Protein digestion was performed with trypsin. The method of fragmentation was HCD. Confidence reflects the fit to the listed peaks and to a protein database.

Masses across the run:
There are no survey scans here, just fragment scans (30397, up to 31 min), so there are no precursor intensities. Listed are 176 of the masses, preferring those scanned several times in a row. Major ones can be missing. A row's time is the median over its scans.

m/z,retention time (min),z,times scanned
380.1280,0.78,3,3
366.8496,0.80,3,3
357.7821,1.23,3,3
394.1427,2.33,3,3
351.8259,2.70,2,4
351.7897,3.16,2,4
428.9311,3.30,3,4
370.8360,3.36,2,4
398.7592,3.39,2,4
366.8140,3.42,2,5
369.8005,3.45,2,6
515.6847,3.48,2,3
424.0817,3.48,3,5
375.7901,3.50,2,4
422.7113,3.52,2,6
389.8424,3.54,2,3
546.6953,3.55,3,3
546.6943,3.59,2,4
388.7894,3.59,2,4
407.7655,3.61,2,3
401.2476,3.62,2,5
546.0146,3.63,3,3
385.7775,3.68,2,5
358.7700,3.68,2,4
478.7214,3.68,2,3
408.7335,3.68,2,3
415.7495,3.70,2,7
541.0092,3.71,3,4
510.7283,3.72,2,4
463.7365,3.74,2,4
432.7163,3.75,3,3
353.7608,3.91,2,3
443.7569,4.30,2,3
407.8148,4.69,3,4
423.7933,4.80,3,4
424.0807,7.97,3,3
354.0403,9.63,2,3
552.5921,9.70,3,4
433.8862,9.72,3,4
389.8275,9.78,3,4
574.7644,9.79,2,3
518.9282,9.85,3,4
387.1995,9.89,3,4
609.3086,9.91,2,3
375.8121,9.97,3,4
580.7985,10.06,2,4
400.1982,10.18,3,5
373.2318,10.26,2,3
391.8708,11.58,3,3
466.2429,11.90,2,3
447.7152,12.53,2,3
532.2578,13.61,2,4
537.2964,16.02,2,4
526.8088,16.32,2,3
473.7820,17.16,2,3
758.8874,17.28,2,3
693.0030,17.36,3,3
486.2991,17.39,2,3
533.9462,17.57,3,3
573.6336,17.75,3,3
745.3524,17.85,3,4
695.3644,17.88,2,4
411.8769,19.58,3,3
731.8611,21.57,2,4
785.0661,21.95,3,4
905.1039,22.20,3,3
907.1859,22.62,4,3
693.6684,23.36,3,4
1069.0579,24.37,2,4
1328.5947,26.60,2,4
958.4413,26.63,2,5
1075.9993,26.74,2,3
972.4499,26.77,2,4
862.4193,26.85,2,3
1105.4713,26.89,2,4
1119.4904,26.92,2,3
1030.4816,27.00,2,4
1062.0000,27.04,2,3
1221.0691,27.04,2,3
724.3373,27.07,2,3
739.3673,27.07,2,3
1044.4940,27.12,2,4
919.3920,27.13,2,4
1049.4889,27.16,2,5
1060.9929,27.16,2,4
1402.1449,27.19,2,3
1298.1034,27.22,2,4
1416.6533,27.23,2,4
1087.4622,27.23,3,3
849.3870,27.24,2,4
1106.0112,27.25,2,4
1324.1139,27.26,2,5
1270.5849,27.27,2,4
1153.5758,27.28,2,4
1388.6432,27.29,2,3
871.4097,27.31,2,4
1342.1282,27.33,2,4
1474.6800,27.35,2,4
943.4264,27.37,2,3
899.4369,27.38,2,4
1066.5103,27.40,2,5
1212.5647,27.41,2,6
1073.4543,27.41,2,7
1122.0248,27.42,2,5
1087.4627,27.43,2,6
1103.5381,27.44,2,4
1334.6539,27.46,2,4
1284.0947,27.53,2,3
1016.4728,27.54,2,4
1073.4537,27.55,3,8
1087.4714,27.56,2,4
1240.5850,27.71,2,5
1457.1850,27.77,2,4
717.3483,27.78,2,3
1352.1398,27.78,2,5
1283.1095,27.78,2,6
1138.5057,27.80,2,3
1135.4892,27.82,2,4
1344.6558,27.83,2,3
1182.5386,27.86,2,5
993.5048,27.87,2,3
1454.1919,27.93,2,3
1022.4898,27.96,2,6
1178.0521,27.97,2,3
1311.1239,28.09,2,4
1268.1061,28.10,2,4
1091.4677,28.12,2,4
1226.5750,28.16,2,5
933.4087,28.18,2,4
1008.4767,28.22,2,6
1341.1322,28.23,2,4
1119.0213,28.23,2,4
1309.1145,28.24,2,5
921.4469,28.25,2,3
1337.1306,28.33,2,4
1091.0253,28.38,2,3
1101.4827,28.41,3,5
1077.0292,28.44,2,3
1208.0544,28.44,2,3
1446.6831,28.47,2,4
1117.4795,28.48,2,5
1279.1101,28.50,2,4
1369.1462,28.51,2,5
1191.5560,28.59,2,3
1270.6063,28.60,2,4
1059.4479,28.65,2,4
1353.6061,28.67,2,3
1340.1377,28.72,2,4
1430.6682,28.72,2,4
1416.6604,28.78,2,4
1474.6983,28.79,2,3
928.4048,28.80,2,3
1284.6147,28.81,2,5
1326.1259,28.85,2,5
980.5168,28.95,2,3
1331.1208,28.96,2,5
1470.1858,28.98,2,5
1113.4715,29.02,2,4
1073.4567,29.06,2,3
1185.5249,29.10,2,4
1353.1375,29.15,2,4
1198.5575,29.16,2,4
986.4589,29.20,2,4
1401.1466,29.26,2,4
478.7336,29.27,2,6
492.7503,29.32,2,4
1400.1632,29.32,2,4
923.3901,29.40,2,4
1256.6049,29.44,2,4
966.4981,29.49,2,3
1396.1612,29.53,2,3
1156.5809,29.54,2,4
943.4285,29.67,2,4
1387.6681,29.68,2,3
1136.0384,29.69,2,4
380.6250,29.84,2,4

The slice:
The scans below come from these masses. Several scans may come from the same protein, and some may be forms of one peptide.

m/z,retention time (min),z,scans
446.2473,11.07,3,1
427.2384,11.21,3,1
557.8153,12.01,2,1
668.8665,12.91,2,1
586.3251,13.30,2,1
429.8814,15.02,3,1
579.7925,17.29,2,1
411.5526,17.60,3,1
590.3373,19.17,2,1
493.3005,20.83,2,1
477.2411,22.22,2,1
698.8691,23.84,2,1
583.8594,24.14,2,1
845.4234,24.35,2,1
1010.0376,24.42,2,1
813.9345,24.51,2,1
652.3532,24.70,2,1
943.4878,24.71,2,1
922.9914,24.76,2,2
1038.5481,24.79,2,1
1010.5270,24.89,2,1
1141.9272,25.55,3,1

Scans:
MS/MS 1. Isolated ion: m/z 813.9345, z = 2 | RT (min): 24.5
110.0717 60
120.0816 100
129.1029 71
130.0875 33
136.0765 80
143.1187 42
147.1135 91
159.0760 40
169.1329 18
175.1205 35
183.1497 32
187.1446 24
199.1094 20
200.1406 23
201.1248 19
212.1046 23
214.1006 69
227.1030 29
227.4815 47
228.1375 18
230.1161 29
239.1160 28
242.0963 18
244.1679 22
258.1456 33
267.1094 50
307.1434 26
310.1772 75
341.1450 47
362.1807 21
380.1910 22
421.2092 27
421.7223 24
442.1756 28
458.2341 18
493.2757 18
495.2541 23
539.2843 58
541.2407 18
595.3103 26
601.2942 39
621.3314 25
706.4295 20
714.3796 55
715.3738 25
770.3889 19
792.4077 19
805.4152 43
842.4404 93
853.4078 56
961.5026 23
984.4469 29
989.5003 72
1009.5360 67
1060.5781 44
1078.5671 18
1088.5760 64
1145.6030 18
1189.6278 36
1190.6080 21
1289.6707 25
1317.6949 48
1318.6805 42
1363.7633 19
Peptide candidates:
  RDESIIQFVTQYK, 90%
Peak annotations:
110.0717 60 ?
120.0816 100 Imm-F
129.1029 71 y1-H2O
130.0875 33 y1-NH3
136.0765 80 Imm-Y
143.1187 42 ?
147.1135 91 y1
159.0760 40 ?
169.1329 18 ?
175.1205 35 ?
183.1497 32 ?
187.1446 24 ?
199.1094 20 ?
200.1406 23 ?
201.1248 19 int. SI
212.1046 23 int. TQ-H2O
214.1006 69 ?
227.1030 29 ?
227.4815 47 ?
228.1375 18 ?
230.1161 29 int. TQ
239.1160 28 ?
242.0963 18 ?
244.1679 22 ?
258.1456 33 ?
267.1094 50 ?
307.1434 26 ?
310.1772 75 y2
341.1450 47 ?
362.1807 21 ?
380.1910 22 ?
421.2092 27 y3-NH3
421.7223 24 b7++
442.1756 28 ?
458.2341 18 ?
493.2757 18 ?
495.2541 23 b8++
539.2843 58 y4
541.2407 18 ?
595.3103 26 b10++
601.2942 39 b5
621.3314 25 y5-NH3
706.4295 20 ?
714.3796 55 b6
715.3738 25 ?
770.3889 19 ?
792.4077 19 ?
805.4152 43 prec-NH3++
842.4404 93 b7
853.4078 56 ?
961.5026 23 ?
984.4469 29 ?
989.5003 72 b8
1009.5360 67 y8-NH3
1060.5781 44 a9
1078.5671 18 ?
1088.5760 64 b9
1145.6030 18 ?
1189.6278 36 b10
1190.6080 21 ?
1289.6707 25 ?
1317.6949 48 b11
1318.6805 42 ?
1363.7633 19 ?

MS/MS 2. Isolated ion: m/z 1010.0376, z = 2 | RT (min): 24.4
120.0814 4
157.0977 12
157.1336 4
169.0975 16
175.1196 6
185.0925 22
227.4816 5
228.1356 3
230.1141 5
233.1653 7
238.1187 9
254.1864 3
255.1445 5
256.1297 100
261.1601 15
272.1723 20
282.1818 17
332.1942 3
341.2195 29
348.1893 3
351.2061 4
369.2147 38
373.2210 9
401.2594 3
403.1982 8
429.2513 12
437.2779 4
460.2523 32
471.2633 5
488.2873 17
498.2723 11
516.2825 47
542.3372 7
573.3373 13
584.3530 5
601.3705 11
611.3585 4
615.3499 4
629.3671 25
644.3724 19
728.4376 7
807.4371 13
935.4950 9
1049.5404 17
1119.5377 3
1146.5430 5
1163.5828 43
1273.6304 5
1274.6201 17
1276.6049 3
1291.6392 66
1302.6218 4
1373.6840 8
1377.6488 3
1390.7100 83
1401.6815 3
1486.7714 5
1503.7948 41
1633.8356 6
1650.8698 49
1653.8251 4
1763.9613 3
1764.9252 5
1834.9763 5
Peptide candidates:
  SPAIFIVQNNQYAISTPR, 99%
Peak annotations:
120.0814 4 Imm-F
157.0977 12 a2
157.1336 4 ?
169.0975 16 int. PA
175.1196 6 y1
185.0925 22 b2
227.4816 5 ?
228.1356 3 a3
230.1141 5 ?
233.1653 7 int. IF-CO
238.1187 9 b3-H2O
254.1864 3 ?
255.1445 5 y2-NH3
256.1297 100 b3
261.1601 15 int. IF
272.1723 20 y2
282.1818 17 int. PAI
332.1942 3 ?
341.2195 29 a4
348.1893 3 ?
351.2061 4 b4-H2O
369.2147 38 b4
373.2210 9 y3
401.2594 3 ?
403.1982 8 ?
429.2513 12 int. PAIF
437.2779 4 ?
460.2523 32 y4
471.2633 5 ?
488.2873 17 a5
498.2723 11 b5-H2O
516.2825 47 b5
542.3372 7 int. PAIFI
573.3373 13 y5
584.3530 5 ?
601.3705 11 a6
611.3585 4 b6-H2O
615.3499 4 ?
629.3671 25 b6
644.3724 19 y6
728.4376 7 b7
807.4371 13 y7
935.4950 9 y8
1049.5404 17 y9
1119.5377 3 ?
1146.5430 5 ?
1163.5828 43 y10
1273.6304 5 y11-H2O
1274.6201 17 y11-NH3
1276.6049 3 ?
1291.6392 66 y11
1302.6218 4 ?
1373.6840 8 y12-NH3
1377.6488 3 ?
1390.7100 83 y12
1401.6815 3 ?
1486.7714 5 y13-NH3
1503.7948 41 y13
1633.8356 6 y14-NH3
1650.8698 49 y14
1653.8251 4 ?
1763.9613 3 y15
1764.9252 5 ?
1834.9763 5 y16

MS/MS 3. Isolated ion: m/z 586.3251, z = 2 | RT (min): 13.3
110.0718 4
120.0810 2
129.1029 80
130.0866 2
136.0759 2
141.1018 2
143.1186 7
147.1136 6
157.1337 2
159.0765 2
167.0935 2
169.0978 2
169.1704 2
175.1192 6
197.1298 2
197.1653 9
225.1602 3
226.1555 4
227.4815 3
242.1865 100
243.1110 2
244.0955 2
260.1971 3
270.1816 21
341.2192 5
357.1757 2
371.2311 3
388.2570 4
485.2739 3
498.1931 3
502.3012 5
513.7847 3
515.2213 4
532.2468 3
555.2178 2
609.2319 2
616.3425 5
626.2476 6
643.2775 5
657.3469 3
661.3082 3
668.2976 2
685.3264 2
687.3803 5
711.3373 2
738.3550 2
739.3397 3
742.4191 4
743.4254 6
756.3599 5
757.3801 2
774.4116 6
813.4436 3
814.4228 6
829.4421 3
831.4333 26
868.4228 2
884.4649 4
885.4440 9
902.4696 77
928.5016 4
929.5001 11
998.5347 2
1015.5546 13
Peptide candidates:
  [+57.0215]-VIAGSANNQLK, 80%
Peak annotations:
110.0718 4 ?
120.0810 2 ?
129.1029 80 a1
130.0866 2 y1-NH3
136.0759 2 ?
141.1018 2 ?
143.1186 7 ?
147.1136 6 y1
157.1337 2 ?
159.0765 2 int. SA
167.0935 2 ?
169.0978 2 ?
169.1704 2 ?
175.1192 6 ?
197.1298 2 ?
197.1653 9 ?
225.1602 3 ?
226.1555 4 ?
227.4815 3 ?
242.1865 100 a2
243.1110 2 int. NQ
244.0955 2 ?
260.1971 3 y2
270.1816 21 b2
341.2192 5 b3
357.1757 2 ?
371.2311 3 y3-NH3
388.2570 4 y3
485.2739 3 b5
498.1931 3 ?
502.3012 5 y4
513.7847 3 ?
515.2213 4 ?
532.2468 3 ?
555.2178 2 ?
609.2319 2 ?
616.3425 5 y5
626.2476 6 ?
643.2775 5 ?
657.3469 3 ?
661.3082 3 ?
668.2976 2 ?
685.3264 2 ?
687.3803 5 y6
711.3373 2 ?
738.3550 2 ?
739.3397 3 ?
742.4191 4 ?
743.4254 6 ?
756.3599 5 ?
757.3801 2 y7-NH3
774.4116 6 y7
813.4436 3 ?
814.4228 6 ?
829.4421 3 ?
831.4333 26 y8
868.4228 2 ?
884.4649 4 y9-H2O
885.4440 9 y9-NH3
902.4696 77 y9
928.5016 4 ?
929.5001 11 ?
998.5347 2 y10-NH3
1015.5546 13 y10

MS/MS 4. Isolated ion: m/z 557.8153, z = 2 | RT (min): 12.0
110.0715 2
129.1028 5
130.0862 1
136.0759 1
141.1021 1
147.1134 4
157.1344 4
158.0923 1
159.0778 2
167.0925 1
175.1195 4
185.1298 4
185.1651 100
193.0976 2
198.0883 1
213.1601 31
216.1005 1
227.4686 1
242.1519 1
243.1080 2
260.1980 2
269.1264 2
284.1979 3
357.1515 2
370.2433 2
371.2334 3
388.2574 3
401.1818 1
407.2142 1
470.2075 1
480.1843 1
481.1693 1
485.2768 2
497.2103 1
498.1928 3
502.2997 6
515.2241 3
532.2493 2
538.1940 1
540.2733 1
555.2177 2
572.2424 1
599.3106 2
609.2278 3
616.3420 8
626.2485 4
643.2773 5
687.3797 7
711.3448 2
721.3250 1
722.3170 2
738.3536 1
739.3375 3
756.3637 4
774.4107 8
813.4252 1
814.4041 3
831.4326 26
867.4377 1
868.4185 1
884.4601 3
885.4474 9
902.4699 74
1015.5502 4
Peptide candidates:
  VIAGSANNQLK, 99%
Peak annotations:
110.0715 2 ?
129.1028 5 y1-H2O
130.0862 1 y1-NH3
136.0759 1 ?
141.1021 1 ?
147.1134 4 y1
157.1344 4 int. IA-CO
158.0923 1 ?
159.0778 2 int. SA
167.0925 1 ?
175.1195 4 ?
185.1298 4 int. IA
185.1651 100 a2
193.0976 2 ?
198.0883 1 int. AGS-H2O
213.1601 31 b2
216.1005 1 int. AGS
227.4686 1 ?
242.1519 1 int. QL
243.1080 2 int. NQ
260.1980 2 y2
269.1264 2 ?
284.1979 3 b3
357.1515 2 int. NNQ
370.2433 2 y3-H2O
371.2334 3 y3-NH3
388.2574 3 y3
401.1818 1 ?
407.2142 1 y8-H2O++
470.2075 1 ?
480.1843 1 ?
481.1693 1 ?
485.2768 2 y4-NH3
497.2103 1 ?
498.1928 3 ?
502.2997 6 y4
515.2241 3 ?
532.2493 2 ?
538.1940 1 ?
540.2733 1 ?
555.2177 2 ?
572.2424 1 ?
599.3106 2 y5-NH3
609.2278 3 ?
616.3420 8 y5
626.2485 4 ?
643.2773 5 ?
687.3797 7 y6
711.3448 2 ?
721.3250 1 ?
722.3170 2 ?
738.3536 1 ?
739.3375 3 ?
756.3637 4 ?
774.4107 8 y7
813.4252 1 y8-H2O
814.4041 3 y8-NH3
831.4326 26 y8
867.4377 1 ?
868.4185 1 ?
884.4601 3 y9-H2O
885.4474 9 y9-NH3
902.4699 74 y9
1015.5502 4 y10

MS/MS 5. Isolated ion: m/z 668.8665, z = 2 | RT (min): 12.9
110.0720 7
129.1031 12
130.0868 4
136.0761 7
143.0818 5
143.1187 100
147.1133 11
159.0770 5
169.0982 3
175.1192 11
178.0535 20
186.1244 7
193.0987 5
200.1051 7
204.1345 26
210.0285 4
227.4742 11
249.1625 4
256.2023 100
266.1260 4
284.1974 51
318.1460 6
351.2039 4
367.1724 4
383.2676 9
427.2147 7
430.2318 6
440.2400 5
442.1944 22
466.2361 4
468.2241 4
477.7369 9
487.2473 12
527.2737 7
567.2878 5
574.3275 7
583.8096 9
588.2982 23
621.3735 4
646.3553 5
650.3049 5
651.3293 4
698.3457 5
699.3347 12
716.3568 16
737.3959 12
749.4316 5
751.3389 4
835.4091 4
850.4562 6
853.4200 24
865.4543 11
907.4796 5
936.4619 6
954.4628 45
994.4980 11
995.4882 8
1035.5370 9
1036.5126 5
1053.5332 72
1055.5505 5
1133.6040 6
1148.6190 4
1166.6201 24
Peptide candidates:
  [+57.0215]-ILVTHQTGPEGK, 85%
Peak annotations:
110.0720 7 Imm-H
129.1031 12 y1-H2O
130.0868 4 y1-NH3
136.0761 7 ?
143.0818 5 ?
143.1187 100 a1
147.1133 11 y1
159.0770 5 int. TG
169.0982 3 ?
175.1192 11 ?
178.0535 20 ?
186.1244 7 y2-H2O
193.0987 5 ?
200.1051 7 ?
204.1345 26 y2
210.0285 4 ?
227.4742 11 ?
249.1625 4 ?
256.2023 100 a2
266.1260 4 int. HQ
284.1974 51 b2
318.1460 6 ?
351.2039 4 ?
367.1724 4 int. THQ
383.2676 9 b3
427.2147 7 y8++
430.2318 6 y4
440.2400 5 ?
442.1944 22 ?
466.2361 4 ?
468.2241 4 int. THQT
477.7369 9 y9++
487.2473 12 y5
527.2737 7 y10++
567.2878 5 ?
574.3275 7 ?
583.8096 9 y11++
588.2982 23 y6
621.3735 4 b5
646.3553 5 ?
650.3049 5 ?
651.3293 4 ?
698.3457 5 y7-H2O
699.3347 12 y7-NH3
716.3568 16 y7
737.3959 12 ?
749.4316 5 b6
751.3389 4 ?
835.4091 4 y8-H2O
850.4562 6 ?
853.4200 24 y8
865.4543 11 ?
907.4796 5 ?
936.4619 6 y9-H2O
954.4628 45 y9
994.4980 11 ?
995.4882 8 ?
1035.5370 9 y10-H2O
1036.5126 5 y10-NH3
1053.5332 72 y10
1055.5505 5 ?
1133.6040 6 b10
1148.6190 4 y11-H2O
1166.6201 24 y11

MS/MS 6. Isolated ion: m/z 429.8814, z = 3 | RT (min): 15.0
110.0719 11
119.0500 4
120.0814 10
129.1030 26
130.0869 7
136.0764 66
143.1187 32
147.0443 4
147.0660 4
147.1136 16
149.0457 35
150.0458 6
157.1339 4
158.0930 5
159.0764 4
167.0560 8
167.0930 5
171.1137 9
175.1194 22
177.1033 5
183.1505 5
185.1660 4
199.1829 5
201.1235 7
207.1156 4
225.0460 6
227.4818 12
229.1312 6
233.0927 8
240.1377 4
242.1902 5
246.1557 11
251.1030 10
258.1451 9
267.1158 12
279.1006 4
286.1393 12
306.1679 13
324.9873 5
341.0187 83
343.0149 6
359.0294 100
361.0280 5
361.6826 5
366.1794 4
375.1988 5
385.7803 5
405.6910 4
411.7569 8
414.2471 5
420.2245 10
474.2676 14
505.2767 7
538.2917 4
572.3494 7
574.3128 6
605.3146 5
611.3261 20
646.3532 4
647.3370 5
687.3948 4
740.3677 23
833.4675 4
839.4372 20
Peptide candidates:
  YDGIVEHVEAR, 99%
Peak annotations:
110.0719 11 Imm-H
119.0500 4 ?
120.0814 10 ?
129.1030 26 ?
130.0869 7 ?
136.0764 66 Imm-Y
143.1187 32 ?
147.0443 4 ?
147.0660 4 ?
147.1136 16 ?
149.0457 35 ?
150.0458 6 ?
157.1339 4 ?
158.0930 5 y1-NH3
159.0764 4 ?
167.0560 8 ?
167.0930 5 ?
171.1137 9 ?
175.1194 22 y1
177.1033 5 ?
183.1505 5 ?
185.1660 4 ?
199.1829 5 ?
201.1235 7 ?
207.1156 4 ?
225.0460 6 ?
227.4818 12 ?
229.1312 6 y2-NH3
233.0927 8 ?
240.1377 4 ?
242.1902 5 ?
246.1557 11 y2
251.1030 10 a2
258.1451 9 ?
267.1158 12 ?
279.1006 4 b2
286.1393 12 int. DGI
306.1679 13 y5++
324.9873 5 ?
341.0187 83 ?
343.0149 6 ?
359.0294 100 ?
361.0280 5 ?
361.6826 5 y6-H2O++
366.1794 4 int. VEH
375.1988 5 y3
385.7803 5 ?
405.6910 4 ?
411.7569 8 ?
414.2471 5 ?
420.2245 10 y7++
474.2676 14 y4
505.2767 7 y9++
538.2917 4 ?
572.3494 7 ?
574.3128 6 ?
605.3146 5 ?
611.3261 20 y5
646.3532 4 ?
647.3370 5 ?
687.3948 4 ?
740.3677 23 y6
833.4675 4 ?
839.4372 20 y7

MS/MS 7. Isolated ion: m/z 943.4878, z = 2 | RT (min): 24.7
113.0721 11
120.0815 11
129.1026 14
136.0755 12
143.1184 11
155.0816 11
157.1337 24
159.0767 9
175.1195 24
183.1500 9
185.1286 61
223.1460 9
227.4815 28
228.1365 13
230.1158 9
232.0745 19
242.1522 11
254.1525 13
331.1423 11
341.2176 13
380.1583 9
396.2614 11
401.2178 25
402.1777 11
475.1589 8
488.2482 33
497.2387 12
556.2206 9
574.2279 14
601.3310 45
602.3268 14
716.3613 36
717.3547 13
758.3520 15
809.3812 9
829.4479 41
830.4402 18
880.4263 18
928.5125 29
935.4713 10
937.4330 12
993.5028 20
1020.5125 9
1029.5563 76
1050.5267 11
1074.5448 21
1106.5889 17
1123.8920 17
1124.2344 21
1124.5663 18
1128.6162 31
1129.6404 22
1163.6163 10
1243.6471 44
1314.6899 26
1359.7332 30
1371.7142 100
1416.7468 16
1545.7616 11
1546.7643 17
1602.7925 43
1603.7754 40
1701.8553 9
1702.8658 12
Peptide candidates: no reliable match

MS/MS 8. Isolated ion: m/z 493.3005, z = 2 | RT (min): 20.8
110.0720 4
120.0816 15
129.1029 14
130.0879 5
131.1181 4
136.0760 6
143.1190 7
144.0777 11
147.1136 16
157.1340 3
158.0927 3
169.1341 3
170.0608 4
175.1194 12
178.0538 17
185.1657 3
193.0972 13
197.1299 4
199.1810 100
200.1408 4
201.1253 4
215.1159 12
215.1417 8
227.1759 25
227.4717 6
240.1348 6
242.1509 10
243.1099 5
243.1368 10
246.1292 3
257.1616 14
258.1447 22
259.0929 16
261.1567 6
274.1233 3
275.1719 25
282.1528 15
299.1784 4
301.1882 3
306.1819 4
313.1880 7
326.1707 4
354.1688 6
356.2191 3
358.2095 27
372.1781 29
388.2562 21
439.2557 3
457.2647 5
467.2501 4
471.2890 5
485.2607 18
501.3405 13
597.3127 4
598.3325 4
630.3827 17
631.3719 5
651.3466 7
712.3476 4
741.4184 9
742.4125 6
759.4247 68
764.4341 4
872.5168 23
Peptide candidates:
  LLEEIIQK, 99%
Peak annotations:
110.0720 4 ?
120.0816 15 ?
129.1029 14 y1-H2O
130.0879 5 y1-NH3
131.1181 4 ?
136.0760 6 ?
143.1190 7 ?
144.0777 11 ?
147.1136 16 y1
157.1340 3 ?
158.0927 3 ?
169.1341 3 ?
170.0608 4 ?
175.1194 12 ?
178.0538 17 ?
185.1657 3 ?
193.0972 13 ?
197.1299 4 ?
199.1810 100 a2
200.1408 4 ?
201.1253 4 ?
215.1159 12 ?
215.1417 8 int. LE-CO
227.1759 25 b2
227.4717 6 ?
240.1348 6 ?
242.1509 10 int. IQ
243.1099 5 ?
243.1368 10 int. LE
246.1292 3 ?
257.1616 14 y2-H2O
258.1447 22 y2-NH3
259.0929 16 int. EE
261.1567 6 ?
274.1233 3 ?
275.1719 25 y2
282.1528 15 ?
299.1784 4 ?
301.1882 3 ?
306.1819 4 ?
313.1880 7 ?
326.1707 4 ?
354.1688 6 int. LEE-H2O
356.2191 3 b3
358.2095 27 ?
372.1781 29 int. LEE
388.2562 21 y3
439.2557 3 ?
457.2647 5 a4
467.2501 4 b4-H2O
471.2890 5 ?
485.2607 18 b4
501.3405 13 y4
597.3127 4 ?
598.3325 4 ?
630.3827 17 y5
631.3719 5 ?
651.3466 7 ?
712.3476 4 ?
741.4184 9 y6-H2O
742.4125 6 ?
759.4247 68 y6
764.4341 4 ?
872.5168 23 y7

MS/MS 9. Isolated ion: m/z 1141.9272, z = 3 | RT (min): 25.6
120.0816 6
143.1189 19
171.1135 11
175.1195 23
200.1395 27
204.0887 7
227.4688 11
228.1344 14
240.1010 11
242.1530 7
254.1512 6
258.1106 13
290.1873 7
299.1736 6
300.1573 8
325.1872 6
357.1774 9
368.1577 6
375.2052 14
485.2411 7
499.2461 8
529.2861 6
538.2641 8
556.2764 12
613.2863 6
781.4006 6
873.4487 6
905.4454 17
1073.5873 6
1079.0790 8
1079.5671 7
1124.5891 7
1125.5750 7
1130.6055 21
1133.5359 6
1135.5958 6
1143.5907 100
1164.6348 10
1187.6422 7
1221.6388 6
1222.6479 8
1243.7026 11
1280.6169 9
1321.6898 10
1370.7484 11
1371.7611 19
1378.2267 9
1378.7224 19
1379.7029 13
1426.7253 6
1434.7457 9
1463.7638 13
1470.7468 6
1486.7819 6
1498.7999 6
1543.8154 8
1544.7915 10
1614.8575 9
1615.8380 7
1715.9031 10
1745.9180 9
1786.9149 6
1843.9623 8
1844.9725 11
Peptide candidates:
  NVDGLHLSLDLDGLDPLYTPGVGTPVPGGITYR via the M+2 peak, 35%
  SVPEAPVGRSTLQEVVGIRSDLAVEAGAPYAER, 20%
Peak annotations, taking the likeliest candidate:
120.0816 6 ?
143.1189 19 ?
171.1135 11 ?
175.1195 23 y1
200.1395 27 ?
204.0887 7 ?
227.4688 11 ?
228.1344 14 ?
240.1010 11 ?
242.1530 7 ?
254.1512 6 ?
258.1106 13 ?
290.1873 7 ?
299.1736 6 ?
300.1573 8 ?
325.1872 6 ?
357.1774 9 ?
368.1577 6 b4-H2O
375.2052 14 b7++
485.2411 7 ?
499.2461 8 b5
529.2861 6 ?
538.2641 8 ?
556.2764 12 ?
613.2863 6 ?
781.4006 6 ?
873.4487 6 ?
905.4454 17 ?
1073.5873 6 ?
1079.0790 8 ?
1079.5671 7 ?
1124.5891 7 ?
1125.5750 7 ?
1130.6055 21 ?
1133.5359 6 ?
1135.5958 6 prec-NH3+++
1143.5907 100 ?
1164.6348 10 ?
1187.6422 7 ?
1221.6388 6 ?
1222.6479 8 ?
1243.7026 11 ?
1280.6169 9 ?
1321.6898 10 b26-NH3++
1370.7484 11 y14
1371.7611 19 y14 isotope
1378.2267 9 ?
1378.7224 19 b27++
1379.7029 13 ?
1426.7253 6 b29-H2O++
1434.7457 9 ?
1463.7638 13 ?
1470.7468 6 ?
1486.7819 6 ?
1498.7999 6 ?
1543.8154 8 ?
1544.7915 10 ?
1614.8575 9 ?
1615.8380 7 b32-NH3++
1715.9031 10 ?
1745.9180 9 ?
1786.9149 6 ?
1843.9623 8 ?
1844.9725 11 y18

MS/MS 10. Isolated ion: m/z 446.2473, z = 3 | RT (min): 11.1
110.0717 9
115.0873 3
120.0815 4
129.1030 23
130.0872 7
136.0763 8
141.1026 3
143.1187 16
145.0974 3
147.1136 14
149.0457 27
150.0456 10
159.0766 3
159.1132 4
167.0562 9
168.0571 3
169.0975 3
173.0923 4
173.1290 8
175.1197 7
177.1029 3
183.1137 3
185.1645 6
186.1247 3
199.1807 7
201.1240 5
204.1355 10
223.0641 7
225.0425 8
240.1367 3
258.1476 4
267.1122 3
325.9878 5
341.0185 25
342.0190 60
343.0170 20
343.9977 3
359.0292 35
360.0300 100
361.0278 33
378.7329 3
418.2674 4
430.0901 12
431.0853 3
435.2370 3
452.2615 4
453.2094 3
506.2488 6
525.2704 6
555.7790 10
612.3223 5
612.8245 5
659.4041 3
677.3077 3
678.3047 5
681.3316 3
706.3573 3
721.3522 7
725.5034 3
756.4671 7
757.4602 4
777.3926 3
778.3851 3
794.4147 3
Peptide candidates:
  ILVTH[+57.0215]QTGPEGK, 25%
  ILVTHQTGPE[+57.0215]GK, 15%
Peak annotations, taking the likeliest candidate:
110.0717 9 Imm-H
115.0873 3 ?
120.0815 4 ?
129.1030 23 y1-H2O
130.0872 7 y1-NH3
136.0763 8 ?
141.1026 3 ?
143.1187 16 ?
145.0974 3 ?
147.1136 14 y1
149.0457 27 ?
150.0456 10 ?
159.0766 3 ?
159.1132 4 ?
167.0562 9 ?
168.0571 3 ?
169.0975 3 ?
173.0923 4 ?
173.1290 8 ?
175.1197 7 ?
177.1029 3 ?
183.1137 3 ?
185.1645 6 ?
186.1247 3 y2-H2O
199.1807 7 a2
201.1240 5 ?
204.1355 10 y2
223.0641 7 ?
225.0425 8 ?
240.1367 3 ?
258.1476 4 ?
267.1122 3 ?
325.9878 5 ?
341.0185 25 ?
342.0190 60 ?
343.0170 20 ?
343.9977 3 ?
359.0292 35 ?
360.0300 100 ?
361.0278 33 ?
378.7329 3 ?
418.2674 4 ?
430.0901 12 ?
431.0853 3 ?
435.2370 3 ?
452.2615 4 ?
453.2094 3 ?
506.2488 6 y9++
525.2704 6 ?
555.7790 10 y10++
612.3223 5 y11++
612.8245 5 y11++ isotope
659.4041 3 ?
677.3077 3 ?
678.3047 5 ?
681.3316 3 ?
706.3573 3 ?
721.3522 7 ?
725.5034 3 ?
756.4671 7 ?
757.4602 4 ?
777.3926 3 ?
778.3851 3 ?
794.4147 3 ?

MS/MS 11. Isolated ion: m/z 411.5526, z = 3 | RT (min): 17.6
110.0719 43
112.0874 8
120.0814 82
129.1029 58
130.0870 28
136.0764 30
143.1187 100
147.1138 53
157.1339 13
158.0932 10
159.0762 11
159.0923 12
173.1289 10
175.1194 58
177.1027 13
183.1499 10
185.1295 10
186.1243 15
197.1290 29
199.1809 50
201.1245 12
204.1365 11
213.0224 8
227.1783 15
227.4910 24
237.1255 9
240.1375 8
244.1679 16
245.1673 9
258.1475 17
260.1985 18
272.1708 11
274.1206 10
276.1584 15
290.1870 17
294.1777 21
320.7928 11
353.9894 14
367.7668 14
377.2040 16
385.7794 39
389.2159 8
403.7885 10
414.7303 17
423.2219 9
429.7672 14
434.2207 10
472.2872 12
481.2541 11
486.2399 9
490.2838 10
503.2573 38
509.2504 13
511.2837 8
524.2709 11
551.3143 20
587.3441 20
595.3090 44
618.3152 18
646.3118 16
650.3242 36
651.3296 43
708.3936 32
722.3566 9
Peptide candidates:
  [-17.0265]-QLFHHPLTEK, 90%
Peak annotations:
110.0719 43 Imm-H
112.0874 8 ?
120.0814 82 Imm-F
129.1029 58 y1-H2O
130.0870 28 y1-NH3
136.0764 30 ?
143.1187 100 ?
147.1138 53 y1
157.1339 13 ?
158.0932 10 ?
159.0762 11 ?
159.0923 12 ?
173.1289 10 ?
175.1194 58 ?
177.1027 13 ?
183.1499 10 ?
185.1295 10 ?
186.1243 15 ?
197.1290 29 a2
199.1809 50 ?
201.1245 12 ?
204.1365 11 ?
213.0224 8 ?
227.1783 15 ?
227.4910 24 ?
237.1255 9 ?
240.1375 8 ?
244.1679 16 ?
245.1673 9 ?
258.1475 17 y2-H2O
260.1985 18 ?
272.1708 11 ?
274.1206 10 ?
276.1584 15 y2
290.1870 17 ?
294.1777 21 y5++
320.7928 11 ?
353.9894 14 ?
367.7668 14 ?
377.2040 16 y3
385.7794 39 ?
389.2159 8 ?
403.7885 10 ?
414.7303 17 ?
423.2219 9 ?
429.7672 14 ?
434.2207 10 ?
472.2872 12 y4-H2O
481.2541 11 ?
486.2399 9 ?
490.2838 10 y4
503.2573 38 ?
509.2504 13 b4
511.2837 8 ?
524.2709 11 ?
551.3143 20 ?
587.3441 20 y5
595.3090 44 ?
618.3152 18 a5
646.3118 16 b5
650.3242 36 ?
651.3296 43 ?
708.3936 32 ?
722.3566 9 ?

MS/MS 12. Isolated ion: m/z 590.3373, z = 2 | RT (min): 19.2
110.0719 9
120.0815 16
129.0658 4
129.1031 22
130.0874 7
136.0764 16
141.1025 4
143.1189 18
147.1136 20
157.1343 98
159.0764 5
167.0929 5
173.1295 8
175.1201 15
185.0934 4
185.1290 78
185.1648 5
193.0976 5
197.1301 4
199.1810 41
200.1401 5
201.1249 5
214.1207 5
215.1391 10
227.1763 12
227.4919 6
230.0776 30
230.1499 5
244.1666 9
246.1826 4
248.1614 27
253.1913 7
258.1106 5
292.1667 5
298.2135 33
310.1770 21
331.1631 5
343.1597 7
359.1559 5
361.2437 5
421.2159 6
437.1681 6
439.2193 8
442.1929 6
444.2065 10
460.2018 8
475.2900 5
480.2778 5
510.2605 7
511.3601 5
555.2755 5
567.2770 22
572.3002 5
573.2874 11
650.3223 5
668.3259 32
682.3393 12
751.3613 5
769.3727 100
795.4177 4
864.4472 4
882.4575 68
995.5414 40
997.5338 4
Peptide candidates:
  AIIITTGAEYK, 99%
Peak annotations:
110.0719 9 ?
120.0815 16 ?
129.0658 4 int. GA
129.1031 22 y1-H2O
130.0874 7 y1-NH3
136.0764 16 Imm-Y
141.1025 4 ?
143.1189 18 ?
147.1136 20 y1
157.1343 98 a2
159.0764 5 int. TG
167.0929 5 ?
173.1295 8 ?
175.1201 15 ?
185.0934 4 ?
185.1290 78 b2
185.1648 5 ?
193.0976 5 ?
197.1301 4 int. IT-H2O
199.1810 41 int. II-CO
200.1401 5 ?
201.1249 5 ?
214.1207 5 ?
215.1391 10 int. IT
227.1763 12 int. II
227.4919 6 ?
230.0776 30 ?
230.1499 5 ?
244.1666 9 ?
246.1826 4 ?
248.1614 27 ?
253.1913 7 ?
258.1106 5 int. GAE
292.1667 5 y2-H2O
298.2135 33 b3
310.1770 21 y2
331.1631 5 int. TTGA
343.1597 7 ?
359.1559 5 int. TGAE
361.2437 5 ?
421.2159 6 ?
437.1681 6 ?
439.2193 8 y3
442.1929 6 ?
444.2065 10 ?
460.2018 8 ?
475.2900 5 ?
480.2778 5 ?
510.2605 7 y4
511.3601 5 ?
555.2755 5 ?
567.2770 22 y5
572.3002 5 ?
573.2874 11 ?
650.3223 5 ?
668.3259 32 y6
682.3393 12 ?
751.3613 5 y7-H2O
769.3727 100 y7
795.4177 4 ?
864.4472 4 y8-H2O
882.4575 68 y8
995.5414 40 y9
997.5338 4 ?

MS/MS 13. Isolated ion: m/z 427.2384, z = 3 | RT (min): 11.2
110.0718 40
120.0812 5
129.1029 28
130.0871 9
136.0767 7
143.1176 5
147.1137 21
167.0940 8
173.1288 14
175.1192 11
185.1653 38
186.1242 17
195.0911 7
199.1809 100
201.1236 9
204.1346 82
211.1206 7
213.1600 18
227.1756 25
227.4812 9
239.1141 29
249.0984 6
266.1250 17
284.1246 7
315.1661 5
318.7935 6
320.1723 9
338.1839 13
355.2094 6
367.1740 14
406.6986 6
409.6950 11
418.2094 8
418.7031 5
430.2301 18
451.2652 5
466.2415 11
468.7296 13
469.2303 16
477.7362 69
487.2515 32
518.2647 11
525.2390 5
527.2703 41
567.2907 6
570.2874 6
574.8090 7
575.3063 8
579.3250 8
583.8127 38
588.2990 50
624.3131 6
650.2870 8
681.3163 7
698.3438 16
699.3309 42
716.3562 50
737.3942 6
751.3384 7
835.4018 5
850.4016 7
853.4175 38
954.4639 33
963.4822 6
Compared with scan 5, the neutral mass is about 57.03 Da lighter. The peaks in common include scan 5's y5, y6, y7, y8, y9, y9++, y10++ and y11++. Moved by the same mass: that scan's b2 to 227.1756.
Peptide candidates:
  ILVTHQTGPEGK, 99%
Peak annotations:
110.0718 40 Imm-H
120.0812 5 ?
129.1029 28 y1-H2O
130.0871 9 y1-NH3
136.0767 7 ?
143.1176 5 ?
147.1137 21 y1
167.0940 8 y3++
173.1288 14 int. VT-CO
175.1192 11 ?
185.1653 38 int. LV-CO
186.1242 17 y2-H2O
195.0911 7 ?
199.1809 100 a2
201.1236 9 int. VT
204.1346 82 y2
211.1206 7 int. TH-CO
213.1600 18 int. LV
227.1756 25 b2
227.4812 9 ?
239.1141 29 int. TH
249.0984 6 ?
266.1250 17 int. HQ
284.1246 7 int. GPE
315.1661 5 y3-H2O
318.7935 6 ?
320.1723 9 int. VTH-H2O
338.1839 13 int. VTH
355.2094 6 ?
367.1740 14 int. THQ
406.6986 6 ?
409.6950 11 ?
418.2094 8 y8-H2O++
418.7031 5 y8-NH3++
430.2301 18 y4
451.2652 5 int. LVTH
466.2415 11 int. VTHQ
468.7296 13 y9-H2O++
469.2303 16 ?
477.7362 69 y9++
487.2515 32 y5
518.2647 11 y10-H2O++
525.2390 5 ?
527.2703 41 y10++
567.2907 6 ?
570.2874 6 y6-H2O
574.8090 7 y11-H2O++
575.3063 8 y11-H2O++ isotope
579.3250 8 ?
583.8127 38 y11++
588.2990 50 y6
624.3131 6 ?
650.2870 8 ?
681.3163 7 ?
698.3438 16 y7-H2O
699.3309 42 y7-NH3
716.3562 50 y7
737.3942 6 ?
751.3384 7 ?
835.4018 5 y8-H2O
850.4016 7 ?
853.4175 38 y8
954.4639 33 y9
963.4822 6 ?

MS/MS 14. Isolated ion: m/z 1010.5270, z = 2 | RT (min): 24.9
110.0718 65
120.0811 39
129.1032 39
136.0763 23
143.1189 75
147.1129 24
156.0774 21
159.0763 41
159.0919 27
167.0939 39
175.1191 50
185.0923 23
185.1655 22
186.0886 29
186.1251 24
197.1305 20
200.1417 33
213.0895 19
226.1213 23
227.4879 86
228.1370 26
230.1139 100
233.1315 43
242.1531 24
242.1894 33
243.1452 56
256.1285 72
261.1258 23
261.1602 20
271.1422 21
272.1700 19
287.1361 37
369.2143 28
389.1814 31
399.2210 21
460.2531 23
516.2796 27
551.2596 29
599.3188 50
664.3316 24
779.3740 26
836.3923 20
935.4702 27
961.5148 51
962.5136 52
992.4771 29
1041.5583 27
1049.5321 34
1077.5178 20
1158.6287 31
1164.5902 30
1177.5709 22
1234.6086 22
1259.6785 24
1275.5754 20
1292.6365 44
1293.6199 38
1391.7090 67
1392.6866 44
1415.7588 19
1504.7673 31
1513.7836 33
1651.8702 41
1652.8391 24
Compared with scan 2, the neutral mass is about 0.98 Da heavier. The peaks in common include scan 2's b2, b3, b4, b5, y1, y2, y4 and y9. Moved by the same mass: scan 2's y11 to 1292.6365, y12 to 1391.7090, y13 to 1504.7673, y14 to 1651.8702.
Peptide candidates:
  SPAIFIVQN[+0.9840]NQYAISTPR, 70%
  SPAIFIVQ[+0.9840]NNQYAISTPR, 25%
Peak annotations, taking the likeliest candidate:
110.0718 65 ?
120.0811 39 Imm-F
129.1032 39 ?
136.0763 23 Imm-Y
143.1189 75 ?
147.1129 24 ?
156.0774 21 ?
159.0763 41 ?
159.0919 27 ?
167.0939 39 ?
175.1191 50 y1
185.0923 23 b2
185.1655 22 ?
186.0886 29 ?
186.1251 24 ?
197.1305 20 ?
200.1417 33 ?
213.0895 19 ?
226.1213 23 ?
227.4879 86 ?
228.1370 26 a3
230.1139 100 ?
233.1315 43 ?
242.1531 24 ?
242.1894 33 ?
243.1452 56 ?
256.1285 72 b3
261.1258 23 ?
261.1602 20 ?
271.1422 21 ?
272.1700 19 y2
287.1361 37 ?
369.2143 28 b4
389.1814 31 ?
399.2210 21 int. ISTP
460.2531 23 y4
516.2796 27 b5
551.2596 29 ?
599.3188 50 ?
664.3316 24 ?
779.3740 26 ?
836.3923 20 ?
935.4702 27 ?
961.5148 51 ?
962.5136 52 ?
992.4771 29 ?
1041.5583 27 ?
1049.5321 34 y9
1077.5178 20 ?
1158.6287 31 ?
1164.5902 30 ?
1177.5709 22 ?
1234.6086 22 ?
1259.6785 24 ?
1275.5754 20 y11-NH3
1292.6365 44 y11
1293.6199 38 ?
1391.7090 67 y12
1392.6866 44 ?
1415.7588 19 ?
1504.7673 31 y13
1513.7836 33 ?
1651.8702 41 y14
1652.8391 24 ?

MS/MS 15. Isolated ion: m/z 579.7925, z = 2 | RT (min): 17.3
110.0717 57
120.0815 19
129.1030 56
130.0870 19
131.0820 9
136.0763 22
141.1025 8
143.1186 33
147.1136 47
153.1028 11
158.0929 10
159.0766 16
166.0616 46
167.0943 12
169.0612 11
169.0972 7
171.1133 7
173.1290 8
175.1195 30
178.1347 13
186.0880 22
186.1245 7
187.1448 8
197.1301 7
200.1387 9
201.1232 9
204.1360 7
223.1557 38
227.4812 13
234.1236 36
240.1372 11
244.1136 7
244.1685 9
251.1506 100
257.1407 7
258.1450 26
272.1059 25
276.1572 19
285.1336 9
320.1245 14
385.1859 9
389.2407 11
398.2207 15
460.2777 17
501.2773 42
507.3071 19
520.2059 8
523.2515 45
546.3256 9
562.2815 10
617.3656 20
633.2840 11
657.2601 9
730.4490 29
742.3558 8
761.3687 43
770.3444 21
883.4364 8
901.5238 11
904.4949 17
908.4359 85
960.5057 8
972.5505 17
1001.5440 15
Peptide candidates:
  LHFGEDALEK, 99%
Peak annotations:
110.0717 57 Imm-H
120.0815 19 Imm-F
129.1030 56 y1-H2O
130.0870 19 y1-NH3
131.0820 9 ?
136.0763 22 ?
141.1025 8 ?
143.1186 33 ?
147.1136 47 y1
153.1028 11 ?
158.0929 10 ?
159.0766 16 ?
166.0616 46 ?
167.0943 12 ?
169.0612 11 ?
169.0972 7 ?
171.1133 7 ?
173.1290 8 ?
175.1195 30 ?
178.1347 13 ?
186.0880 22 ?
186.1245 7 ?
187.1448 8 ?
197.1301 7 ?
200.1387 9 ?
201.1232 9 ?
204.1360 7 ?
223.1557 38 a2
227.4812 13 ?
234.1236 36 ?
240.1372 11 ?
244.1136 7 ?
244.1685 9 ?
251.1506 100 b2
257.1407 7 int. HF-CO
258.1450 26 y2-H2O
272.1059 25 ?
276.1572 19 y2
285.1336 9 int. HF
320.1245 14 ?
385.1859 9 ?
389.2407 11 y3
398.2207 15 b3
460.2777 17 y4
501.2773 42 ?
507.3071 19 ?
520.2059 8 ?
523.2515 45 y9++
546.3256 9 ?
562.2815 10 ?
617.3656 20 ?
633.2840 11 ?
657.2601 9 ?
730.4490 29 ?
742.3558 8 a7
761.3687 43 y7
770.3444 21 b7
883.4364 8 b8
901.5238 11 ?
904.4949 17 ?
908.4359 85 y8
960.5057 8 ?
972.5505 17 ?
1001.5440 15 ?

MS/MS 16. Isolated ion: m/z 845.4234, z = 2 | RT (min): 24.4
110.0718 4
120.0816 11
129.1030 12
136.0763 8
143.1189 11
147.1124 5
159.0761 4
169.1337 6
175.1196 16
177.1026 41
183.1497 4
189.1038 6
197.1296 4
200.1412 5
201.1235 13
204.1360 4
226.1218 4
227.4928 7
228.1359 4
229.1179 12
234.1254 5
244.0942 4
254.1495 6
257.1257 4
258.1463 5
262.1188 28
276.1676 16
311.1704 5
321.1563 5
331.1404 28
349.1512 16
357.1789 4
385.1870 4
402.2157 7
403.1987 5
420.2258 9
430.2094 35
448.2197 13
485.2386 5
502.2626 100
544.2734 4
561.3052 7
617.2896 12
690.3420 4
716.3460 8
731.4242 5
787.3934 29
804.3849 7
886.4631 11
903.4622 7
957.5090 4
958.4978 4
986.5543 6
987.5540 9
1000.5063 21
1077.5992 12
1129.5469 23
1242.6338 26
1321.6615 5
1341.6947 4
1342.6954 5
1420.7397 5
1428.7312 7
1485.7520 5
Peptide candidates:
  [+57.0215]-FGSVLENVAVDPETR, 85%
Peak annotations:
110.0718 4 ?
120.0816 11 Imm-F
129.1030 12 ?
136.0763 8 ?
143.1189 11 ?
147.1124 5 ?
159.0761 4 ?
169.1337 6 ?
175.1196 16 y1
177.1026 41 a1
183.1497 4 ?
189.1038 6 ?
197.1296 4 ?
200.1412 5 ?
201.1235 13 ?
204.1360 4 ?
226.1218 4 ?
227.4928 7 ?
228.1359 4 ?
229.1179 12 ?
234.1254 5 a2
244.0942 4 int. EN
254.1495 6 ?
257.1257 4 ?
258.1463 5 ?
262.1188 28 b2
276.1676 16 y2
311.1704 5 ?
321.1563 5 a3
331.1404 28 b3-H2O
349.1512 16 b3
357.1789 4 int. LEN
385.1870 4 ?
402.2157 7 ?
403.1987 5 ?
420.2258 9 a4
430.2094 35 b4-H2O
448.2197 13 b4
485.2386 5 y4-NH3
502.2626 100 y4
544.2734 4 ?
561.3052 7 b5
617.2896 12 y5
690.3420 4 b6
716.3460 8 ?
731.4242 5 ?
787.3934 29 y7
804.3849 7 b7
886.4631 11 y8
903.4622 7 b8
957.5090 4 ?
958.4978 4 ?
986.5543 6 ?
987.5540 9 ?
1000.5063 21 y9
1077.5992 12 ?
1129.5469 23 y10
1242.6338 26 y11
1321.6615 5 ?
1341.6947 4 y12
1342.6954 5 y12 isotope
1420.7397 5 ?
1428.7312 7 y13
1485.7520 5 y14

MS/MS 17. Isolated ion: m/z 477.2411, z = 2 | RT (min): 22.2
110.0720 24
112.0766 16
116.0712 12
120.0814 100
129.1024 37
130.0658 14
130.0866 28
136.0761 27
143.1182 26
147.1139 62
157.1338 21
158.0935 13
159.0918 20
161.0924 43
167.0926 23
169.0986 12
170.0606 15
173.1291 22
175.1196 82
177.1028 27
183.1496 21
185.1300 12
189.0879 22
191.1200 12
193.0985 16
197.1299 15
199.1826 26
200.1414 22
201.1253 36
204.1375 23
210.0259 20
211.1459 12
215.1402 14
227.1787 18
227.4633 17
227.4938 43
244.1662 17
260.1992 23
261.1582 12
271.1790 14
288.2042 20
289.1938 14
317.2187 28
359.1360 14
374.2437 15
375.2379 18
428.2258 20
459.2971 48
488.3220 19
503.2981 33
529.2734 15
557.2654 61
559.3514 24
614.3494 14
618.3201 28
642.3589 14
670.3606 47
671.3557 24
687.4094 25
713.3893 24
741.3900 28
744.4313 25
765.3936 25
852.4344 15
Peptide candidates:
  TSFDWGIK, 99%
Peak annotations:
110.0720 24 ?
112.0766 16 ?
116.0712 12 ?
120.0814 100 Imm-F
129.1024 37 y1-H2O
130.0658 14 ?
130.0866 28 y1-NH3
136.0761 27 ?
143.1182 26 ?
147.1139 62 y1
157.1338 21 ?
158.0935 13 ?
159.0918 20 Imm-W
161.0924 43 a2
167.0926 23 ?
169.0986 12 ?
170.0606 15 ?
173.1291 22 ?
175.1196 82 ?
177.1028 27 ?
183.1496 21 ?
185.1300 12 ?
189.0879 22 b2
191.1200 12 ?
193.0985 16 ?
197.1299 15 ?
199.1826 26 ?
200.1414 22 ?
201.1253 36 ?
204.1375 23 ?
210.0259 20 ?
211.1459 12 ?
215.1402 14 ?
227.1787 18 ?
227.4633 17 ?
227.4938 43 ?
244.1662 17 ?
260.1992 23 y2
261.1582 12 ?
271.1790 14 ?
288.2042 20 ?
289.1938 14 ?
317.2187 28 y3
359.1360 14 int. DWG
374.2437 15 ?
375.2379 18 ?
428.2258 20 ?
459.2971 48 ?
488.3220 19 ?
503.2981 33 y4
529.2734 15 ?
557.2654 61 ?
559.3514 24 ?
614.3494 14 ?
618.3201 28 y5
642.3589 14 ?
670.3606 47 ?
671.3557 24 ?
687.4094 25 ?
713.3893 24 ?
741.3900 28 ?
744.4313 25 ?
765.3936 25 y6
852.4344 15 y7

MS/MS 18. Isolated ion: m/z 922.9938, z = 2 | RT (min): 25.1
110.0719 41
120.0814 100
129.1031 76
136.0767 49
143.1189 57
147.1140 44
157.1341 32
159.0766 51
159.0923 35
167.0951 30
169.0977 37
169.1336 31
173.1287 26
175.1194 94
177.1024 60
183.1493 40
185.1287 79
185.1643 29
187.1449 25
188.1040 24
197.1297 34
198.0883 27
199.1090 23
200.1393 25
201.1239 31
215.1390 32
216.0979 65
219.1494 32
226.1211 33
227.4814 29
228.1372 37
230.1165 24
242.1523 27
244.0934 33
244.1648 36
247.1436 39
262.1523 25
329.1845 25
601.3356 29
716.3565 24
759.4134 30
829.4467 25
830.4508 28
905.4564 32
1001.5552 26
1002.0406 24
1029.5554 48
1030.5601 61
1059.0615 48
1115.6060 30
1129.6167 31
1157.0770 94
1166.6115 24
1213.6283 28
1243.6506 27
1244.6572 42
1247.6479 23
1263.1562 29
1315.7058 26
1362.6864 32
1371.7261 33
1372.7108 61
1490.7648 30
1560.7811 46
Peptide candidates:
  IAVGMGADVTVIDLSPER via the M+2 peak, 90%
Peak annotations:
110.0719 41 ?
120.0814 100 ?
129.1031 76 ?
136.0767 49 ?
143.1189 57 ?
147.1140 44 ?
157.1341 32 a2
159.0766 51 ?
159.0923 35 ?
167.0951 30 ?
169.0977 37 ?
169.1336 31 ?
173.1287 26 ?
175.1194 94 y1
177.1024 60 ?
183.1493 40 ?
185.1287 79 b2
185.1643 29 ?
187.1449 25 ?
188.1040 24 ?
197.1297 34 ?
198.0883 27 ?
199.1090 23 ?
200.1393 25 ?
201.1239 31 ?
215.1390 32 ?
216.0979 65 ?
219.1494 32 ?
226.1211 33 ?
227.4814 29 ?
228.1372 37 ?
230.1165 24 ?
242.1523 27 ?
244.0934 33 ?
244.1648 36 ?
247.1436 39 ?
262.1523 25 ?
329.1845 25 ?
601.3356 29 y5
716.3565 24 y6
759.4134 30 ?
829.4467 25 y7
830.4508 28 y7 isotope
905.4564 32 ?
1001.5552 26 ?
1002.0406 24 ?
1029.5554 48 y9
1030.5601 61 y9 isotope
1059.0615 48 ?
1115.6060 30 ?
1129.6167 31 ?
1157.0770 94 ?
1166.6115 24 ?
1213.6283 28 ?
1243.6506 27 y11
1244.6572 42 y11 isotope
1247.6479 23 ?
1263.1562 29 ?
1315.7058 26 ?
1362.6864 32 ?
1371.7261 33 y13
1372.7108 61 ?
1490.7648 30 ?
1560.7811 46 ?

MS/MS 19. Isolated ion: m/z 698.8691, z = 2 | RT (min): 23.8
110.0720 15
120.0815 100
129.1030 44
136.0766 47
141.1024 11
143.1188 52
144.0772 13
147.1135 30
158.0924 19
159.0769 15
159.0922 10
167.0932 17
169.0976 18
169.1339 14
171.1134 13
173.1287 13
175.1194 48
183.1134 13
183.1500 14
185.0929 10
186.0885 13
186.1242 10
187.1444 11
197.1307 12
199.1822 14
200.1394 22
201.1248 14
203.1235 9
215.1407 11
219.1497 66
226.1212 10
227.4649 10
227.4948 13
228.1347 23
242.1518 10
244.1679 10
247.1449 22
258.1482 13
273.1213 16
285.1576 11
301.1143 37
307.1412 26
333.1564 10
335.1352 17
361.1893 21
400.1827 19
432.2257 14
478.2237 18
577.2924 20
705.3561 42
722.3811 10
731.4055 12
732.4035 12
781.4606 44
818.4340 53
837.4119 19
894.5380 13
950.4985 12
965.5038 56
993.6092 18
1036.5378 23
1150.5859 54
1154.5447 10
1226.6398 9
Peptide candidates:
  FVNAFLQVSSER, 99%
Peak annotations:
110.0720 15 ?
120.0815 100 Imm-F
129.1030 44 ?
136.0766 47 ?
141.1024 11 ?
143.1188 52 ?
144.0772 13 ?
147.1135 30 ?
158.0924 19 y1-NH3
159.0769 15 ?
159.0922 10 ?
167.0932 17 ?
169.0976 18 ?
169.1339 14 ?
171.1134 13 ?
173.1287 13 ?
175.1194 48 y1
183.1134 13 ?
183.1500 14 ?
185.0929 10 ?
186.0885 13 ?
186.1242 10 ?
187.1444 11 ?
197.1307 12 ?
199.1822 14 ?
200.1394 22 ?
201.1248 14 ?
203.1235 9 ?
215.1407 11 ?
219.1497 66 a2
226.1212 10 ?
227.4649 10 ?
227.4948 13 ?
228.1347 23 ?
242.1518 10 ?
244.1679 10 ?
247.1449 22 b2
258.1482 13 ?
273.1213 16 ?
285.1576 11 int. VNA
301.1143 37 ?
307.1412 26 ?
333.1564 10 int. NAF
335.1352 17 ?
361.1893 21 b3
400.1827 19 ?
432.2257 14 b4
478.2237 18 y4
577.2924 20 y5
705.3561 42 y6
722.3811 10 ?
731.4055 12 ?
732.4035 12 ?
781.4606 44 ?
818.4340 53 y7
837.4119 19 ?
894.5380 13 ?
950.4985 12 ?
965.5038 56 y8
993.6092 18 ?
1036.5378 23 y9
1150.5859 54 y10
1154.5447 10 ?
1226.6398 9 ?

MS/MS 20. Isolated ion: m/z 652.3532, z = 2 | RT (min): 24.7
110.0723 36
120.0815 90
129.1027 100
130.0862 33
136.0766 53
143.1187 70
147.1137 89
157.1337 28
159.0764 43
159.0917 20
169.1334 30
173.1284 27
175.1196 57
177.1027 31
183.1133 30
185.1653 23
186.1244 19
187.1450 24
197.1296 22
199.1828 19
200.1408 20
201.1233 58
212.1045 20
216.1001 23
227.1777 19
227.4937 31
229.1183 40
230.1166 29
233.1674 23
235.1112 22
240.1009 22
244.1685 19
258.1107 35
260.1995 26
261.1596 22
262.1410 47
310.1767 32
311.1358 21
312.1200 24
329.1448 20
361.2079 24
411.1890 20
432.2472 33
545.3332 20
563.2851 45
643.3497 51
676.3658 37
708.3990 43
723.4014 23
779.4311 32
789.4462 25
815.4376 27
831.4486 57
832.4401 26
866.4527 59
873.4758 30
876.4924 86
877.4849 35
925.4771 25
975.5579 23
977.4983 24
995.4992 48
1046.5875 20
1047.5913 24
Peptide candidates:
  QEAVSLLMAVDK, 99%
Peak annotations:
110.0723 36 ?
120.0815 90 ?
129.1027 100 y1-H2O
130.0862 33 y1-NH3
136.0766 53 ?
143.1187 70 ?
147.1137 89 y1
157.1337 28 ?
159.0764 43 ?
159.0917 20 ?
169.1334 30 ?
173.1284 27 ?
175.1196 57 ?
177.1027 31 ?
183.1133 30 ?
185.1653 23 ?
186.1244 19 ?
187.1450 24 ?
197.1296 22 ?
199.1828 19 ?
200.1408 20 ?
201.1233 58 ?
212.1045 20 ?
216.1001 23 ?
227.1777 19 ?
227.4937 31 ?
229.1183 40 ?
230.1166 29 a2
233.1674 23 ?
235.1112 22 ?
240.1009 22 b2-H2O
244.1685 19 ?
258.1107 35 b2
260.1995 26 ?
261.1596 22 ?
262.1410 47 y2
310.1767 32 ?
311.1358 21 b3-H2O
312.1200 24 b3-NH3
329.1448 20 b3
361.2079 24 y3
411.1890 20 b4-NH3
432.2472 33 y4
545.3332 20 ?
563.2851 45 y5
643.3497 51 prec-H2O++
676.3658 37 y6
708.3990 43 ?
723.4014 23 b7-H2O
779.4311 32 ?
789.4462 25 y7
815.4376 27 ?
831.4486 57 ?
832.4401 26 ?
866.4527 59 ?
873.4758 30 ?
876.4924 86 y8
877.4849 35 ?
925.4771 25 b9-H2O
975.5579 23 y9
977.4983 24 ?
995.4992 48 ?
1046.5875 20 y10
1047.5913 24 y10 isotope

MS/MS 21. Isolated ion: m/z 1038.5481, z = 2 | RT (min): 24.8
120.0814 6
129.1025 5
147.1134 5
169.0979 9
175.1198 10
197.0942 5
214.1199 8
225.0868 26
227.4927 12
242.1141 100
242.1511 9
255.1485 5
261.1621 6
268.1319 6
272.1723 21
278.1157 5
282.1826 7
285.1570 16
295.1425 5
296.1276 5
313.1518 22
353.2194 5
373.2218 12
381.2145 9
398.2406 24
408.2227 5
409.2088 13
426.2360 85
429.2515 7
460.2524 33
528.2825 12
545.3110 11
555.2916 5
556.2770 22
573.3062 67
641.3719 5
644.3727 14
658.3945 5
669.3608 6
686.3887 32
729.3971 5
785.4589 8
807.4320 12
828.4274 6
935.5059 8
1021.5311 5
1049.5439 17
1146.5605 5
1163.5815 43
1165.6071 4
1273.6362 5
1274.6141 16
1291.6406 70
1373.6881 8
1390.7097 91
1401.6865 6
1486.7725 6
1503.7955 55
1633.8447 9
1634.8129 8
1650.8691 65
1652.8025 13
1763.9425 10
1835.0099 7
Peptide candidates: unknown

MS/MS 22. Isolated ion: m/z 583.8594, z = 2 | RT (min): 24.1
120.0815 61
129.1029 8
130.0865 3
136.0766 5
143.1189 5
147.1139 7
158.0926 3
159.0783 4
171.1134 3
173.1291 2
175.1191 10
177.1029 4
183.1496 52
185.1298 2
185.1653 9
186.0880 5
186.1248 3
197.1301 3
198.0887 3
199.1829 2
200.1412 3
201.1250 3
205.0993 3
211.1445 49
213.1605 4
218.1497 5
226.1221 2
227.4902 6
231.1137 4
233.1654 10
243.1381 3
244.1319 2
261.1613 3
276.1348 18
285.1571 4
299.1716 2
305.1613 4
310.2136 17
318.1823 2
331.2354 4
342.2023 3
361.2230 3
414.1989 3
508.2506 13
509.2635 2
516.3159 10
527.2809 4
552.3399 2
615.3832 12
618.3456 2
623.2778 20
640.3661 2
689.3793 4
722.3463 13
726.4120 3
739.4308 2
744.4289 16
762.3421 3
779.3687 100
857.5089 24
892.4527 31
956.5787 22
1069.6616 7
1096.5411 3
Peptide candidates:
  PLVIEVGQLAK, 99%
Peak annotations:
120.0815 61 ?
129.1029 8 y1-H2O
130.0865 3 y1-NH3
136.0766 5 ?
143.1189 5 ?
147.1139 7 y1
158.0926 3 ?
159.0783 4 ?
171.1134 3 ?
173.1291 2 ?
175.1191 10 ?
177.1029 4 ?
183.1496 52 a2
185.1298 2 ?
185.1653 9 ?
186.0880 5 ?
186.1248 3 ?
197.1301 3 ?
198.0887 3 ?
199.1829 2 ?
200.1412 3 y2-H2O
201.1250 3 y2-NH3
205.0993 3 ?
211.1445 49 b2
213.1605 4 ?
218.1497 5 y2
226.1221 2 ?
227.4902 6 ?
231.1137 4 ?
233.1654 10 ?
243.1381 3 ?
244.1319 2 ?
261.1613 3 ?
276.1348 18 ?
285.1571 4 int. VGQ
299.1716 2 int. GQL
305.1613 4 ?
310.2136 17 b3
318.1823 2 ?
331.2354 4 y3
342.2023 3 int. VIE
361.2230 3 ?
414.1989 3 int. EVGQ
508.2506 13 ?
509.2635 2 ?
516.3159 10 y5
527.2809 4 ?
552.3399 2 b5
615.3832 12 y6
618.3456 2 ?
623.2778 20 ?
640.3661 2 ?
689.3793 4 ?
722.3463 13 ?
726.4120 3 y7-H2O
739.4308 2 ?
744.4289 16 y7
762.3421 3 ?
779.3687 100 ?
857.5089 24 y8
892.4527 31 ?
956.5787 22 y9
1069.6616 7 y10
1096.5411 3 ?

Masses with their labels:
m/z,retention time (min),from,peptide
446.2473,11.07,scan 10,ILVTH[+57.0215]QTGPEGK (only a guess)
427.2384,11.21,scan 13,ILVTHQTGPEGK
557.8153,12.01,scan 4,VIAGSANNQLK
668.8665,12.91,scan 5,[+57.0215]-ILVTHQTGPEGK
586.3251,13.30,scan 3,[+57.0215]-VIAGSANNQLK (uncertain)
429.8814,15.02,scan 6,YDGIVEHVEAR
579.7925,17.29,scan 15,LHFGEDALEK
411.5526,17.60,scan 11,[-17.0265]-QLFHHPLTEK
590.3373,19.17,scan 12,AIIITTGAEYK
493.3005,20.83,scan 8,LLEEIIQK
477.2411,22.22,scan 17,TSFDWGIK
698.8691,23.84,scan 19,FVNAFLQVSSER
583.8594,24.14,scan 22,PLVIEVGQLAK
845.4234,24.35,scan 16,[+57.0215]-FGSVLENVAVDPETR
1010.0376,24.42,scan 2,SPAIFIVQNNQYAISTPR
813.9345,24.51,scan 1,RDESIIQFVTQYK
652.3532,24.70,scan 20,QEAVSLLMAVDK
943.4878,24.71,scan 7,unlabelled
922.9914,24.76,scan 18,IAVGMGADVTVIDLSPER via the M+2 peak
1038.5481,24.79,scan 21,unlabelled
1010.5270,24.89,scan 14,SPAIFIVQN[+0.9840]NQYAISTPR (site uncertain)
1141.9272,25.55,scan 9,NVDGLHLSLDLDGLDPLYTPGVGTPVPGGITYR via the M+2 peak (only a guess)